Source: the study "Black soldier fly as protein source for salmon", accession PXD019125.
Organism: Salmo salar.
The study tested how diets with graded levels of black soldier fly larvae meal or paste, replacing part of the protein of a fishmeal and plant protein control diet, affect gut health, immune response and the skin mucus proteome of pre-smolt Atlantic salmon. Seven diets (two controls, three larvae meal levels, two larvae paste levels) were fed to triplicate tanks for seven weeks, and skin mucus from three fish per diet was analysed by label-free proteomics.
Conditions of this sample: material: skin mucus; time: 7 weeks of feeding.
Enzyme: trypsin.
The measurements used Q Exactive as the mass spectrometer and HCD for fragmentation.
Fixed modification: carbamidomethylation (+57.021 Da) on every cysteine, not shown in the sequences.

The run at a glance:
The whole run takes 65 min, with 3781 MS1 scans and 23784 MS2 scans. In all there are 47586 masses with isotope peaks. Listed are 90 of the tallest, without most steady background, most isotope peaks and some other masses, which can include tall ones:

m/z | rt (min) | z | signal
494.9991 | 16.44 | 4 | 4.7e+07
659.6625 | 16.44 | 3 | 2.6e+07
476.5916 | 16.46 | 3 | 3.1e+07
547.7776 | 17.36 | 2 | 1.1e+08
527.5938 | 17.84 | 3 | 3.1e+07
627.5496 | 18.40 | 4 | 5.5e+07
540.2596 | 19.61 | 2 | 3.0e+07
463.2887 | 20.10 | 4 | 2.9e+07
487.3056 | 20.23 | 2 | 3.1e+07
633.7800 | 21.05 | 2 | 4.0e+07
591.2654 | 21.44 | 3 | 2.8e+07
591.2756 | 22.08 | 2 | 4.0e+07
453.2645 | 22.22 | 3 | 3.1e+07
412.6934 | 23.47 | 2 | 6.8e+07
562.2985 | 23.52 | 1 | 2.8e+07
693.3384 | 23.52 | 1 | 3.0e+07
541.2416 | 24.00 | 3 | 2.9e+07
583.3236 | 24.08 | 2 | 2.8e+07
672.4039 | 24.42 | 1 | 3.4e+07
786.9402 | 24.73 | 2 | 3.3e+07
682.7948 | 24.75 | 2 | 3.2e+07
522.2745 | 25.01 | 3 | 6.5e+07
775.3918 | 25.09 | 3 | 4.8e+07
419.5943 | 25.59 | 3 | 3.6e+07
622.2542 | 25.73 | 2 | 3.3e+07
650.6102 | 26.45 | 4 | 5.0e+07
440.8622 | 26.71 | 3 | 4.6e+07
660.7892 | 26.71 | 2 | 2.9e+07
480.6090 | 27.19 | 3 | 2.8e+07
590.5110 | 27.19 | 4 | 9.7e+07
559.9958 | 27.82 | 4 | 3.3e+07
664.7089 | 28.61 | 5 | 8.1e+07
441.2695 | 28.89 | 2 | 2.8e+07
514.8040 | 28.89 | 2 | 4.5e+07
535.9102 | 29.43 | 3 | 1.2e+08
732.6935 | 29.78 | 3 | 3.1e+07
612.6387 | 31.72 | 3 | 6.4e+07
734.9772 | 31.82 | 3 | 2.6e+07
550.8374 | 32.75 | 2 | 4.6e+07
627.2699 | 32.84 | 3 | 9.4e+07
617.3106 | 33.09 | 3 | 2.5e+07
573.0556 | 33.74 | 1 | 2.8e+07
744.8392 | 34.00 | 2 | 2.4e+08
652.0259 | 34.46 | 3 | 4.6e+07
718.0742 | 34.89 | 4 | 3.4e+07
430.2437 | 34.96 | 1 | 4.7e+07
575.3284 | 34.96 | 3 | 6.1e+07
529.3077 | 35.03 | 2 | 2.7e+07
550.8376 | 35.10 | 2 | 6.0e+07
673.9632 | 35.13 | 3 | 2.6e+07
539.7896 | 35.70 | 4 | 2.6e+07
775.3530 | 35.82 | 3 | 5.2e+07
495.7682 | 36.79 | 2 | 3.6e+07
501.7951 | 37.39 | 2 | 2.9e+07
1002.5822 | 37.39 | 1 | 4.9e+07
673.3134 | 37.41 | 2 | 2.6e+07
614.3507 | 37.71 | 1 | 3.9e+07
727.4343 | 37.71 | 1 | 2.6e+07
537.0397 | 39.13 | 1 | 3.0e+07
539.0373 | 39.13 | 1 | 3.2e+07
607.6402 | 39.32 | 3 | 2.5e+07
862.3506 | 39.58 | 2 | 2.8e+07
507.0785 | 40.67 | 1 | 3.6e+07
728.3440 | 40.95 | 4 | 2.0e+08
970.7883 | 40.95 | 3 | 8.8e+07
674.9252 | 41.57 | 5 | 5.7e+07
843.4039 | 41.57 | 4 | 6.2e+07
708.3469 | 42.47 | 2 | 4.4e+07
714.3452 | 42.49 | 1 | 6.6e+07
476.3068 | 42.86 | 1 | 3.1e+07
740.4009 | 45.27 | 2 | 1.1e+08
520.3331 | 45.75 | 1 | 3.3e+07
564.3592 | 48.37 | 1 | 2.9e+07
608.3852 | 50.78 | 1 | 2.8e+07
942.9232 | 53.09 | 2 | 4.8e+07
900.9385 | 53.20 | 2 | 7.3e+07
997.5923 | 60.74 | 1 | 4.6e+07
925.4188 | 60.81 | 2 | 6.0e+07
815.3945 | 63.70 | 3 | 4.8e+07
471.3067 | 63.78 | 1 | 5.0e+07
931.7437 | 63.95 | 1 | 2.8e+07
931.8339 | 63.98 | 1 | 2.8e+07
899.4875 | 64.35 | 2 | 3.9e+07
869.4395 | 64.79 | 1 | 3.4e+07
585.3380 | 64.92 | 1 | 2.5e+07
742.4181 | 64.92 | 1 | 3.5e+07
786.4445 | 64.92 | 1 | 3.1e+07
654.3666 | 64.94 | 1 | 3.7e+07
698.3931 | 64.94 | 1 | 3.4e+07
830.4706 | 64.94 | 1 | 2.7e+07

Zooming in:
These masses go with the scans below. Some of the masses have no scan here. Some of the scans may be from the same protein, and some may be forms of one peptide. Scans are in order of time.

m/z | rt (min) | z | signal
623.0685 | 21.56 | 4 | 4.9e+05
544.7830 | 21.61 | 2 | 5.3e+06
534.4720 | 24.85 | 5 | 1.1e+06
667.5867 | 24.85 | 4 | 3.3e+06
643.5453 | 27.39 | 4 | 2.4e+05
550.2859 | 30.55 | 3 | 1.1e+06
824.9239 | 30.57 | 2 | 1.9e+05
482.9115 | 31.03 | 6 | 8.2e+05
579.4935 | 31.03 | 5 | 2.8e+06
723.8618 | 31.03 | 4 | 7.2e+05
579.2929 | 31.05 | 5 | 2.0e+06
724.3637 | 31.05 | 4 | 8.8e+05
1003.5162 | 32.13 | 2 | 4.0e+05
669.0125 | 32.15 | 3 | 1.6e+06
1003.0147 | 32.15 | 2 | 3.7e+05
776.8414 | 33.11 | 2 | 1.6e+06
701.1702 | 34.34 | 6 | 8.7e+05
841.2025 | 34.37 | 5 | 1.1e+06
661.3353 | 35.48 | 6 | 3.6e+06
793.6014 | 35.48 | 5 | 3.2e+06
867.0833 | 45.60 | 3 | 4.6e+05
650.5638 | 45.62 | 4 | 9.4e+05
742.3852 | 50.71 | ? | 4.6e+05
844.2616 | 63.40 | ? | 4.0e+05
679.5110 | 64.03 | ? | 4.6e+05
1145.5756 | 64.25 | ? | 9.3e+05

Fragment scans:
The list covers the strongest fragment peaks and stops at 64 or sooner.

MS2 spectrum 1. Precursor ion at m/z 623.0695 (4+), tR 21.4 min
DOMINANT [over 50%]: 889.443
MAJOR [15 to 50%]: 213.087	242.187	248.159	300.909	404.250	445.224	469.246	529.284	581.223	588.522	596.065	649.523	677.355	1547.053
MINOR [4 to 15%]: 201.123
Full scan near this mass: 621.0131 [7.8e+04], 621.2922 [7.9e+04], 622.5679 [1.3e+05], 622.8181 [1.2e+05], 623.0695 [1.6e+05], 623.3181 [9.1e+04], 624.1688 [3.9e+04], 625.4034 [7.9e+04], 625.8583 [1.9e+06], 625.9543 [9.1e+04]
Peak annotations: VT internal at 201.12, PD internal at 213.09, b2 at 242.19, y2 at 248.16, y4 at 404.25, y8(2+) at 445.22, y6 at 677.36, y8 at 889.44
Potential peptides:
1. LKPASGRPKCPSMSTPDSWGVTK with an M+2 precursor (60%)

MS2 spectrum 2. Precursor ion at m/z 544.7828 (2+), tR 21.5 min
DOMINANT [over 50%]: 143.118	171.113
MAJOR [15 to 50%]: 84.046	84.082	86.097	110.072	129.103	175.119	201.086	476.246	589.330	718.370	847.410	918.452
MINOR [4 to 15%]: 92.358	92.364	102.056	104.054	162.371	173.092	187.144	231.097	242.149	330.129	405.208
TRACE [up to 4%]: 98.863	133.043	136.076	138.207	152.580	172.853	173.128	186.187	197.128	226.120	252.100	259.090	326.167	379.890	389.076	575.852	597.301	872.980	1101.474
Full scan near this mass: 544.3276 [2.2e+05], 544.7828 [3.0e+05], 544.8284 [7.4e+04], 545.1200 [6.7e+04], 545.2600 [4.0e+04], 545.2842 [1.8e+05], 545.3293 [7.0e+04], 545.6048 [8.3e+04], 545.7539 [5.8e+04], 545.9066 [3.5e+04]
Peak annotations: E-18 immonium at 84.05, L/I immonium at 86.10, E immonium at 102.06, a2 at 143.12, b2 at 171.11, AT internal at 173.09, y1 at 175.12, AE internal at 201.09, TE internal at 231.10, b3 at 242.15, EE internal at 259.09, AEE internal at 330.13, y3 at 405.21, y4 at 476.25, y5 at 589.33, y6 at 718.37, y7 at 847.41, y8 at 918.45
Potential peptides:
1. AVAEELATER (99%)

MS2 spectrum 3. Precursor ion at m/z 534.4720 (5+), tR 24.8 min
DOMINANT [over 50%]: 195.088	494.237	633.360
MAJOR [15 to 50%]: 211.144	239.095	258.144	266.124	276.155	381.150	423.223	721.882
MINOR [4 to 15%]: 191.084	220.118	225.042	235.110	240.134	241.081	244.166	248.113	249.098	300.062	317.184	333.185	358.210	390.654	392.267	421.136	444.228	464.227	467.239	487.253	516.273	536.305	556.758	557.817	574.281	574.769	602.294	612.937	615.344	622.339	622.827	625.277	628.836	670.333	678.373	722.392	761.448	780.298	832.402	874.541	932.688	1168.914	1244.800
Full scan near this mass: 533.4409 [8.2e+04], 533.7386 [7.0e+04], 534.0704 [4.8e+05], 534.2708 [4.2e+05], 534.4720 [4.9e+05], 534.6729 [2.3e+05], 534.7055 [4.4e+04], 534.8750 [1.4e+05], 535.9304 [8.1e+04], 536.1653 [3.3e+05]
Peak annotations: b2 at 195.09, PL internal at 211.14, b3-18 at 248.11, y2-18 at 258.14, b3 at 266.12, y2 at 276.16, y5(2+) at 317.18, PLF internal at 358.21, b4 at 381.15, y3 at 423.22, PLFE internal at 487.25, b5 at 494.24, y4 at 536.31, y9-18(2+) at 557.82, y5-18 at 615.34, y10-17(2+) at 622.34, b6 at 625.28, y5 at 633.36, y6 at 761.45, y7 at 874.54
Potential peptides:
1. GHADLMQHKEATSQEELKPLFEK with an M+2 precursor (98%)

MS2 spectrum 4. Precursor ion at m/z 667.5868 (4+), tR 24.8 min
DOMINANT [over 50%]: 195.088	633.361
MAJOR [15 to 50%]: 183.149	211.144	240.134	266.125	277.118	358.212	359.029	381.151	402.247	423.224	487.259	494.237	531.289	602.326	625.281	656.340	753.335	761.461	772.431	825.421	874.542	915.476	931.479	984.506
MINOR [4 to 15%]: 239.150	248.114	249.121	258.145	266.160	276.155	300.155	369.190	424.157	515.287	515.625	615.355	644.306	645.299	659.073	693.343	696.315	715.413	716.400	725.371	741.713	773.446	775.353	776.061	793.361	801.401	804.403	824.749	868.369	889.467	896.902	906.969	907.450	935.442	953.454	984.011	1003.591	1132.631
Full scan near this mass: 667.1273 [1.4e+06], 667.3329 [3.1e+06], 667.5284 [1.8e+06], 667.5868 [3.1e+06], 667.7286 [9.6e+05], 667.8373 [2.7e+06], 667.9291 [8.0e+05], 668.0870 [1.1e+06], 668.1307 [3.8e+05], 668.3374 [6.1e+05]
Peak annotations: PL-28 internal at 183.15, b2 at 195.09, PL internal at 211.14, b3-18 at 248.11, FE-28 internal at 249.12, y2-18 at 258.15, b3 at 266.13, HK internal at 266.16, y2 at 276.16, FE internal at 277.12, ADL internal at 300.16, PLF internal at 358.21, b4 at 381.15, y3 at 423.22, PLFE internal at 487.26, b5 at 494.24, y5-18 at 615.36, b6 at 625.28, y5 at 633.36, b7 at 753.34, y6 at 761.46, y21(3+) at 824.75, y7 at 874.54, b16(2+) at 896.90, b17(2+) at 953.45, y8 at 1003.59, y9 at 1132.63
Potential peptides:
1. GHADLMQHKEATSQEELKPLFEK with an M+1 precursor (95%)

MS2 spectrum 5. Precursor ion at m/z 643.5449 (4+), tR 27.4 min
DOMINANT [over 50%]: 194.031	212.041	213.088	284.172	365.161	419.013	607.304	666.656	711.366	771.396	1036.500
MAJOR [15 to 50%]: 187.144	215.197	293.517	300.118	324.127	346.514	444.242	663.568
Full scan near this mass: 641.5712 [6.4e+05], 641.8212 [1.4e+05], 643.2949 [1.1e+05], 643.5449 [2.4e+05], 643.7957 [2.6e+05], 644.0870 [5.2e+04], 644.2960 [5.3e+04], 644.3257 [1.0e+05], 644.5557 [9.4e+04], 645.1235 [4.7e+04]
Peak annotations: y2 at 284.17, PDS internal at 300.12, y13(2+) at 711.37, y6 at 771.40, y9 at 1036.50
Potential peptides:
1. CPSMSTPDSWGVTKGHADLMQHK with an M+1 precursor (60%)

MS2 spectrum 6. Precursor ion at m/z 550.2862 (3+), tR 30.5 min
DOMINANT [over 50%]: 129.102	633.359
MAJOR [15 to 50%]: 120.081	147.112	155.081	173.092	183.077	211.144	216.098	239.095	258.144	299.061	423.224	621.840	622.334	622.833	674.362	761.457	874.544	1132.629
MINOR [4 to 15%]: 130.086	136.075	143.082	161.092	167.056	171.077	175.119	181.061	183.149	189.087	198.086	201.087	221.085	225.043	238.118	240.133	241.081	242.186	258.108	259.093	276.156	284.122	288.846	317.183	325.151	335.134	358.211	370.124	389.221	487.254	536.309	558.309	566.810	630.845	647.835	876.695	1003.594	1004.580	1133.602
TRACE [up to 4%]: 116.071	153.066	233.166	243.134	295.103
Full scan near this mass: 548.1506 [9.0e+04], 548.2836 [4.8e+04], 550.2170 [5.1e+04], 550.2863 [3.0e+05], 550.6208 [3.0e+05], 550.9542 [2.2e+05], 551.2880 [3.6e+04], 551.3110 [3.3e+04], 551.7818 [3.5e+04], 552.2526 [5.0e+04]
Peak annotations: F immonium at 120.08, y1-18 at 129.10, y1-17 at 130.09, y1 at 147.11, TS-28 internal at 161.09, TS-18 internal at 171.08, a2 at 173.09, b2-18 at 183.08, PL-28 internal at 183.15, TS internal at 189.09, SQ-18 internal at 198.09, b2 at 201.09, PL internal at 211.14, SQ internal at 216.10, EE-18 internal at 241.08, LK internal at 242.19, EL internal at 243.13, QE internal at 258.11, y2-18 at 258.14, EE internal at 259.09, y2 at 276.16, b3-18 at 284.12, y5(2+) at 317.18, PLF internal at 358.21, y3 at 423.22, PLFE internal at 487.25, y4 at 536.31, y9-17(2+) at 558.31, y9(2+) at 566.81, y10-18(2+) at 621.84, y10-17(2+) at 622.33, y10-17(2+) isotope at 622.83, y10(2+) at 630.85, y5 at 633.36, y11(2+) at 674.36, y6 at 761.46, y7 at 874.54, y8 at 1003.59, y9 at 1132.63
Potential peptides:
1. EATSQEELKPLFEK (99%)

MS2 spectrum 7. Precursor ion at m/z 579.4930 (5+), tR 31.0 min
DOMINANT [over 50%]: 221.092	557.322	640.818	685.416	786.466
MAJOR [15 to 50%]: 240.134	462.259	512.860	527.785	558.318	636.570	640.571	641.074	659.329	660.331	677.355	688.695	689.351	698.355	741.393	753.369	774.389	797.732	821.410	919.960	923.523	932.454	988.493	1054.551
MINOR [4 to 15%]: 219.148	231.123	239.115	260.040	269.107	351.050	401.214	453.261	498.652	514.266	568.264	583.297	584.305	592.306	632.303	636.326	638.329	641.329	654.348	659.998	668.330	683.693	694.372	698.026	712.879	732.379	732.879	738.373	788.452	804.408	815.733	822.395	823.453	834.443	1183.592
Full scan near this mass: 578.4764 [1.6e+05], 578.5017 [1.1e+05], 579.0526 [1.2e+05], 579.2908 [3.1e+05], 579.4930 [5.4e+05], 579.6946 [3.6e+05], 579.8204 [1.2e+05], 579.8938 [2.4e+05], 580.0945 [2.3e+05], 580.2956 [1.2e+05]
Peak annotations: b2 at 221.09, HT internal at 239.12, PAA internal at 240.13, MH internal at 269.11, y7-18(2+) at 453.26, y7(2+) at 462.26, y8(2+) at 527.79, y4 at 557.32, y9-18(2+) at 583.30, PAASEK internal at 584.31, y9(2+) at 592.31, y17(3+) at 659.33, b7 at 660.33, y11(2+) at 677.36, y5 at 685.42, y12(2+) at 712.88, y13-18(2+) at 732.38, y13-17(2+) at 732.88, y13(2+) at 741.39, y6 at 786.47, y21(3+) at 797.73, y22(3+) at 821.41, y14(2+) at 834.44, b18(2+) at 919.96, y7 at 923.52, y17(2+) at 988.49, b10 at 1054.55, y9 at 1183.59
Potential peptides:
1. GYLPAASEKHGNWGAGLEMHTKPWVR with an M+1 precursor (99%)

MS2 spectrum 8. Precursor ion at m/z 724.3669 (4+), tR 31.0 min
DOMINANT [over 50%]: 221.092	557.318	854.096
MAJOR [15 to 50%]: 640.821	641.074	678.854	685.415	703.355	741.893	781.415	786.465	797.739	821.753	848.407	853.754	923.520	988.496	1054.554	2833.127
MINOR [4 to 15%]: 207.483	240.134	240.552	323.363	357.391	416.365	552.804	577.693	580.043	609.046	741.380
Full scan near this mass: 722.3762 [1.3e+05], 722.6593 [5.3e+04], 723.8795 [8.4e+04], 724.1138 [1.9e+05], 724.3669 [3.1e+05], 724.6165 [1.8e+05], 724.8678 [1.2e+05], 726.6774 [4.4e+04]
Peak annotations: b2 at 221.09, PAA internal at 240.13, y4 at 557.32, y5 at 685.42, y13(2+) at 741.38, y6 at 786.47, y21(3+) at 797.74, y23(3+) at 853.75, y23(3+) isotope at 854.10, y7 at 923.52, y17(2+) at 988.50, y8 at 1054.55
Potential peptides:
1. GYLPAASEKHGNWGAGLEMHTKPWVR with an M+2 precursor (90%)

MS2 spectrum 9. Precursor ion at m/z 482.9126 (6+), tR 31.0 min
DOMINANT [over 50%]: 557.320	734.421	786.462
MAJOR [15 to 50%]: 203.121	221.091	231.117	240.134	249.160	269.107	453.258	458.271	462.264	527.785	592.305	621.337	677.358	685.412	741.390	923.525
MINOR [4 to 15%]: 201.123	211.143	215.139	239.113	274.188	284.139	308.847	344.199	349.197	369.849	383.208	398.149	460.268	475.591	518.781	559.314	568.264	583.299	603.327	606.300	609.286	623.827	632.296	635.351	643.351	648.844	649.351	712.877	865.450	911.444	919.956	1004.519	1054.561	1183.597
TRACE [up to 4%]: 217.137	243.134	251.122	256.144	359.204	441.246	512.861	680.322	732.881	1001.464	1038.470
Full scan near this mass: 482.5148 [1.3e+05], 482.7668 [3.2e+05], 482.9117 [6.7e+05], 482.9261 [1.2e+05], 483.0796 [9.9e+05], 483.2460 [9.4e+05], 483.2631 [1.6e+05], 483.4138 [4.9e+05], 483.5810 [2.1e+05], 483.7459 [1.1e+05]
Peak annotations: LP internal at 211.14, LE-28 internal at 215.14, b2 at 221.09, HT internal at 239.11, PAA internal at 240.13, LE internal at 243.13, PW-28 internal at 256.14, MH internal at 269.11, y2 at 274.19, PW internal at 284.14, PWV internal at 383.21, EMH internal at 398.15, y7-18(2+) at 453.26, y3 at 460.27, y7(2+) at 462.26, y12(3+) at 475.59, y8-18(2+) at 518.78, y8(2+) at 527.79, y4 at 557.32, y9-18(2+) at 583.30, y9(2+) at 592.31, y10(2+) at 648.84, y10(2+) isotope at 649.35, y11(2+) at 677.36, y5 at 685.41, y12(2+) at 712.88, y13-17(2+) at 732.88, y13(2+) at 741.39, y6 at 786.46, b18-17(2+) at 911.44, b18(2+) at 919.96, y7 at 923.53, y8 at 1054.56, y9 at 1183.60
Potential peptides:
1. GYLPAASEKHGNWGAGLEMHTKPWVR (99%)
Probably co-isolated: VMLYPSRV (2+), giving b2 at 231.12, b3 at 344.20, y4 at 458.27, y5 at 621.34, y6 at 734.42

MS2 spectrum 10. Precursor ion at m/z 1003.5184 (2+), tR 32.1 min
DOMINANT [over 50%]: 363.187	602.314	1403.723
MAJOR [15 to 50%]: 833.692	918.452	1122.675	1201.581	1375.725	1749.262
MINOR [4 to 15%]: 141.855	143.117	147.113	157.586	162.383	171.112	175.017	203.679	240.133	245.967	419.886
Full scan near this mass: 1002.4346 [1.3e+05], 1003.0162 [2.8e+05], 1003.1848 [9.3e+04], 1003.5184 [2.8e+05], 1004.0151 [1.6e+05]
Peak annotations: a2 at 143.12, y1 at 147.11, b2 at 171.11, PAA internal at 240.13, y3 at 363.19, y6 at 602.31, y9-17 at 918.45, a13 at 1375.73, b13 at 1403.72
Potential peptides:
1. AVAEELATERGYLPAASEK with an M+1 precursor (60%)

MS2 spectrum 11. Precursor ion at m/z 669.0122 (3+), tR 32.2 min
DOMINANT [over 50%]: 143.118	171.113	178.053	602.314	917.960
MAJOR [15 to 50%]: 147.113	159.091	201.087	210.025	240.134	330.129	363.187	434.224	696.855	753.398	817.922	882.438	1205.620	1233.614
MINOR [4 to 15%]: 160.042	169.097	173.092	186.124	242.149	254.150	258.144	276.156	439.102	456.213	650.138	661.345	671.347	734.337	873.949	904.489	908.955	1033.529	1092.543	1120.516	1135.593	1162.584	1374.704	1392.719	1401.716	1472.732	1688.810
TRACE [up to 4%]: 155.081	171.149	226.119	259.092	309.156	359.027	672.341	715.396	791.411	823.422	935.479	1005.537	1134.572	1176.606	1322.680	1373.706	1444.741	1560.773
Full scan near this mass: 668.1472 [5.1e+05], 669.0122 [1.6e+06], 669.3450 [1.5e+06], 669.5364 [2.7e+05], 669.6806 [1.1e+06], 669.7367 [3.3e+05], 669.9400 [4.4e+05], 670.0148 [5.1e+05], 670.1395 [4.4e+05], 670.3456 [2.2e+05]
Compared with scan 2, the neutral mass is about 916.46 Da heavier. The peaks in common include that scan's b2 and b3. Moved by the same mass: scan 2's y4 to 1392.72 (y13 here).
Peak annotations: a2 at 143.12, y1 at 147.11, PA internal at 169.10, b2 at 171.11, y3-18(2+) at 173.09, AE internal at 201.09, PAA internal at 240.13, b3 at 242.15, y2-18 at 258.14, EE internal at 259.09, y2 at 276.16, AEE internal at 330.13, y3 at 363.19, y4 at 434.22, y6 at 602.31, y12(2+) at 661.35, y13(2+) at 696.86, y7 at 715.40, y14(2+) at 753.40, y15(2+) at 817.92, y16(2+) at 882.44, y17-18(2+) at 908.96, y17(2+) at 917.96, y9 at 935.48, y13-18 at 1374.70, y13 at 1392.72
Potential peptides:
1. AVAEELATERGYLPAASEK (99%)

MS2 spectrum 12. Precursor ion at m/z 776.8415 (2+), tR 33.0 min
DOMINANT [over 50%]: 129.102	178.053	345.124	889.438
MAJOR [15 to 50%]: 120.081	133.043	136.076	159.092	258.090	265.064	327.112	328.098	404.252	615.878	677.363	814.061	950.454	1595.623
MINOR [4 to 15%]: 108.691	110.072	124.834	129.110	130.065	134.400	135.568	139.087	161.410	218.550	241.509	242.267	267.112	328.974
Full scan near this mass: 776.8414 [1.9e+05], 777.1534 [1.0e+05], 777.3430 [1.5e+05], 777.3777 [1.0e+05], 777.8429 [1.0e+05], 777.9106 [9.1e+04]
Peak annotations: y1-18 at 129.10, a1 at 133.04, W immonium at 159.09, b2 at 258.09, b3-18 at 327.11, b3 at 345.12, y4 at 404.25, y6 at 677.36, y8 at 889.44
Potential peptides:
1. CPSMSTPDSWGVTK (90%)

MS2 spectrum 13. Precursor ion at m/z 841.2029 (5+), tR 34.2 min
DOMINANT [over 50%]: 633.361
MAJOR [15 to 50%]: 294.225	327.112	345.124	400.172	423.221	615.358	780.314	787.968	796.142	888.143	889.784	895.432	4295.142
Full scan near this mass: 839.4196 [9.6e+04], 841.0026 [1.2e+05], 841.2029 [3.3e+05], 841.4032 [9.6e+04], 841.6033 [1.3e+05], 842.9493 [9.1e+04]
Peak annotations: b3-18 at 327.11, b3 at 345.12, y3 at 423.22, y5-18 at 615.36, y5 at 633.36
Potential peptides:
1. CPSMSTPDSWGVTKGHADLMQHKEATSQEELKPLFEK with an M+2 precursor (60%)

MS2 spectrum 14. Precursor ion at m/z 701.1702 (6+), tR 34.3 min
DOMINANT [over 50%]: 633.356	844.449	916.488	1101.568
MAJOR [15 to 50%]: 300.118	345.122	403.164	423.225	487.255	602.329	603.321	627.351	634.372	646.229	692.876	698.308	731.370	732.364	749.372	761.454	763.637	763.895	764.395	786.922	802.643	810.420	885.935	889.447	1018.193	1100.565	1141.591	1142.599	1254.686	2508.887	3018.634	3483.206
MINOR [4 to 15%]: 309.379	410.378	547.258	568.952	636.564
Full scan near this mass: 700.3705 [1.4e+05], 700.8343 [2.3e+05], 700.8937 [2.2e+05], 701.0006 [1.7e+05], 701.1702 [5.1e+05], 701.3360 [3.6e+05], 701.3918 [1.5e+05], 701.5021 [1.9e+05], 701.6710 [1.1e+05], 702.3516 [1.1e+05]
Peak annotations: PDS internal at 300.12, b3 at 345.12, PSMS internal at 403.16, y3 at 423.23, PLFE internal at 487.26, y5 at 633.36, b6-18 at 646.23, y6 at 761.45, y23(3+) at 889.45
Potential peptides:
1. CPSMSTPDSWGVTKGHADLMQHKEATSQEELKPLFEK with an M+2 precursor (60%)

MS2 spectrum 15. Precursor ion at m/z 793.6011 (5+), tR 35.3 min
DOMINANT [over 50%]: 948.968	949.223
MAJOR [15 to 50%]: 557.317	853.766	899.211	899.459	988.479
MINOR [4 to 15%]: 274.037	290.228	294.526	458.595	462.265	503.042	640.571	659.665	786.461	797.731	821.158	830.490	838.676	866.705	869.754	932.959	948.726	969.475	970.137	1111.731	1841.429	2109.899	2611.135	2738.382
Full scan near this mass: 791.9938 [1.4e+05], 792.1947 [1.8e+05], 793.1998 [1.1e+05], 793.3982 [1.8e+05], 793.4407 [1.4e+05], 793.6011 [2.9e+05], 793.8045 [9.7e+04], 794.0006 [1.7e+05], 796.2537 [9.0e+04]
Peak annotations: y7(2+) at 462.27, y4 at 557.32, y6 at 786.46, y21(3+) at 797.73, y23(3+) at 853.77, b28(3+) at 970.14, y17(2+) at 988.48
Potential peptides:
1. AVAEELATERGYLPAASEKHGNWGAGLEMHTKPWVR with an M+2 precursor (60%)

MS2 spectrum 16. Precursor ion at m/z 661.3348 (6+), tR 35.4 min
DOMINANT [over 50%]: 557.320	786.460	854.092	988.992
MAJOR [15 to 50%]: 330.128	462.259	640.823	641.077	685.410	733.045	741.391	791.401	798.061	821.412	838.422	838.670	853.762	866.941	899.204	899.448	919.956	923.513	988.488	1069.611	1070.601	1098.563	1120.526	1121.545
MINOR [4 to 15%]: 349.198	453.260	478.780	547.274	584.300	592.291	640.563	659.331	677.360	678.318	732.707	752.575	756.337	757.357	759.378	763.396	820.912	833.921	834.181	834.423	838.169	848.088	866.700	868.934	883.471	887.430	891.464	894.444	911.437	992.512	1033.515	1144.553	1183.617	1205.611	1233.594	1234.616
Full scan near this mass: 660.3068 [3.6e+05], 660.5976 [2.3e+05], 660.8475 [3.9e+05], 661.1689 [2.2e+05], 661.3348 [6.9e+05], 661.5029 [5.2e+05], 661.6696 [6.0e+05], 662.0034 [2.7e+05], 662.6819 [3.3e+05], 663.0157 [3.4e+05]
Peak annotations: AEE internal at 330.13, y7-18(2+) at 453.26, y7(2+) at 462.26, y4 at 557.32, PAASEK internal at 584.30, y17(3+) at 659.33, y11(2+) at 677.36, y5 at 685.41, y13(2+) at 741.39, y6 at 786.46, y22(3+) at 821.41, y14(2+) at 834.42, y23(3+) at 853.76, y23(3+) isotope at 854.09, y15(2+) at 891.46, y16-17(2+) at 911.44, y16(2+) at 919.96, y7 at 923.51, y17(2+) at 988.49, y17(2+) isotope at 988.99, y9 at 1183.62
Potential peptides:
1. AVAEELATERGYLPAASEKHGNWGAGLEMHTKPWVR with an M+1 precursor (90%)

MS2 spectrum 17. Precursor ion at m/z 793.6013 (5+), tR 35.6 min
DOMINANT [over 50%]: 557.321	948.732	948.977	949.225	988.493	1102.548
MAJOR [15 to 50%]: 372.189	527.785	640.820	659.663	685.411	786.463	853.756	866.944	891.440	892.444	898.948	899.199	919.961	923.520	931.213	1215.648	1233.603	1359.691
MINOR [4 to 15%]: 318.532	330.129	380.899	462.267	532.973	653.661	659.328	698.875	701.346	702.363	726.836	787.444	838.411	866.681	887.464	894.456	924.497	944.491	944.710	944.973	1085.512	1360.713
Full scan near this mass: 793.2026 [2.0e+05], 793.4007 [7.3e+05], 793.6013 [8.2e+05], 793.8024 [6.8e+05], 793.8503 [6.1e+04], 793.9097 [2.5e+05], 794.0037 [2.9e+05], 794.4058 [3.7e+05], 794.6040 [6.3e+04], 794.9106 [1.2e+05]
Peak annotations: AEE internal at 330.13, y7(2+) at 462.27, y8(2+) at 527.79, y4 at 557.32, y17(3+) at 659.33, y17(3+) isotope at 659.66, y5 at 685.41, b13(2+) at 702.36, y6 at 786.46, y23(3+) at 853.76, y15(2+) at 891.44, y16(2+) at 919.96, y7 at 923.52, y17(2+) at 988.49
Potential peptides:
1. AVAEELATERGYLPAASEKHGNWGAGLEMHTKPWVR with an M+2 precursor (90%)

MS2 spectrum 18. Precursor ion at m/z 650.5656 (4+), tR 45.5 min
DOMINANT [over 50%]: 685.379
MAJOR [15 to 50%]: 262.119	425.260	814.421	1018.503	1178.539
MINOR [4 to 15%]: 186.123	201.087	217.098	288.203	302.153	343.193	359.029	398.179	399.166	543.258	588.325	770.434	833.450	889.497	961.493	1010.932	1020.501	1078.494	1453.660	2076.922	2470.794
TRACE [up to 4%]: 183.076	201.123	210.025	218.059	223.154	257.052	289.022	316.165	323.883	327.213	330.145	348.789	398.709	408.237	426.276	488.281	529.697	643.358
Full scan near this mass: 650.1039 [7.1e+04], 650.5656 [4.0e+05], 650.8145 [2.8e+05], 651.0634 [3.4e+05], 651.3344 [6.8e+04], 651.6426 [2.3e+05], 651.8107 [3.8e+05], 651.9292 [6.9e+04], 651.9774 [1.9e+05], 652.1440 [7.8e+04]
Peak annotations: b2-18 at 183.08, b2 at 201.09, GC internal at 218.06, FN internal at 262.12, y2 at 288.20, GIR internal at 327.21, b3-18 at 330.15, y5(2+) at 343.19, PYH internal at 398.18, y6-18(2+) at 398.71, y3-17 at 408.24, y3 at 425.26, b5-18 at 543.26, y4 at 588.33, y5 at 685.38, y6 at 814.42, y7 at 961.49, y8 at 1018.50, y9 at 1178.54
Potential peptides:
1. EAFNVGIRFIGGCCGFEPYHIR (90%)

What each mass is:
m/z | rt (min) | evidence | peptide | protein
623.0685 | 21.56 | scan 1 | LKPASGRPKCPSMSTPDSWGVTK with an M+2 precursor (uncertain) | bhmt, if the peptide is right
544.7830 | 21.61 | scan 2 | AVAEELATER | bhmt
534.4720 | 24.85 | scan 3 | GHADLMQHKEATSQEELKPLFEK with an M+2 precursor | bhmt
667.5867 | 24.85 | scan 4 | GHADLMQHKEATSQEELKPLFEK with an M+1 precursor | bhmt
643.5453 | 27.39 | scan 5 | CPSMSTPDSWGVTKGHADLMQHK with an M+1 precursor (uncertain) | bhmt, if the peptide is right
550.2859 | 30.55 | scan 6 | EATSQEELKPLFEK | bhmt
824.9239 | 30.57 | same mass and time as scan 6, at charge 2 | EATSQEELKPLFEK | bhmt
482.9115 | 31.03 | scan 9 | GYLPAASEKHGNWGAGLEMHTKPWVR | bhmt
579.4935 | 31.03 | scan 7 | GYLPAASEKHGNWGAGLEMHTKPWVR with an M+1 precursor | bhmt
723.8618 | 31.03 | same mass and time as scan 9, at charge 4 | GYLPAASEKHGNWGAGLEMHTKPWVR | bhmt
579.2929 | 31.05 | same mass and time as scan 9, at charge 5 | GYLPAASEKHGNWGAGLEMHTKPWVR | bhmt
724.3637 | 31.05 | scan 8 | GYLPAASEKHGNWGAGLEMHTKPWVR with an M+2 precursor | bhmt
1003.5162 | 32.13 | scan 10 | AVAEELATERGYLPAASEK with an M+1 precursor (uncertain) | bhmt, if the peptide is right
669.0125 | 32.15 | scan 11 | AVAEELATERGYLPAASEK | bhmt
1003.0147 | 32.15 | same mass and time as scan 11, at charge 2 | AVAEELATERGYLPAASEK | bhmt
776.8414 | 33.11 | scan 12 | CPSMSTPDSWGVTK | bhmt
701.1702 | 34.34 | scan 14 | CPSMSTPDSWGVTKGHADLMQHKEATSQEELKPLFEK with an M+2 precursor (uncertain) | bhmt, if the peptide is right
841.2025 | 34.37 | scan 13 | CPSMSTPDSWGVTKGHADLMQHKEATSQEELKPLFEK with an M+2 precursor (uncertain) | bhmt, if the peptide is right
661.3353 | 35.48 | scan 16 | AVAEELATERGYLPAASEKHGNWGAGLEMHTKPWVR with an M+1 precursor | bhmt
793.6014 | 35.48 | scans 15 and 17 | AVAEELATERGYLPAASEKHGNWGAGLEMHTKPWVR with an M+2 precursor | bhmt
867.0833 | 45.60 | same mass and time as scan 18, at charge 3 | EAFNVGIRFIGGCCGFEPYHIR | bhmt
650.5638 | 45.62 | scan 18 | EAFNVGIRFIGGCCGFEPYHIR | bhmt
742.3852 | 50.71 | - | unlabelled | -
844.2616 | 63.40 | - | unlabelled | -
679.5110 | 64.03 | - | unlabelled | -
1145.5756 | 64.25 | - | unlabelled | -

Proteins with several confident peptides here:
- Scans 2, 3, 4, 6, 7, 8, 9, 11, 12, 16, 17 and 18: 8 peptides of Betaine--homocysteine S-methyltransferase 1 (bhmt, B5DGE7). These scans cover residues 282-339 and 359-395 of its 400 residues. Scans 1, 5, 10, 13, 14 and 15 may belong here too.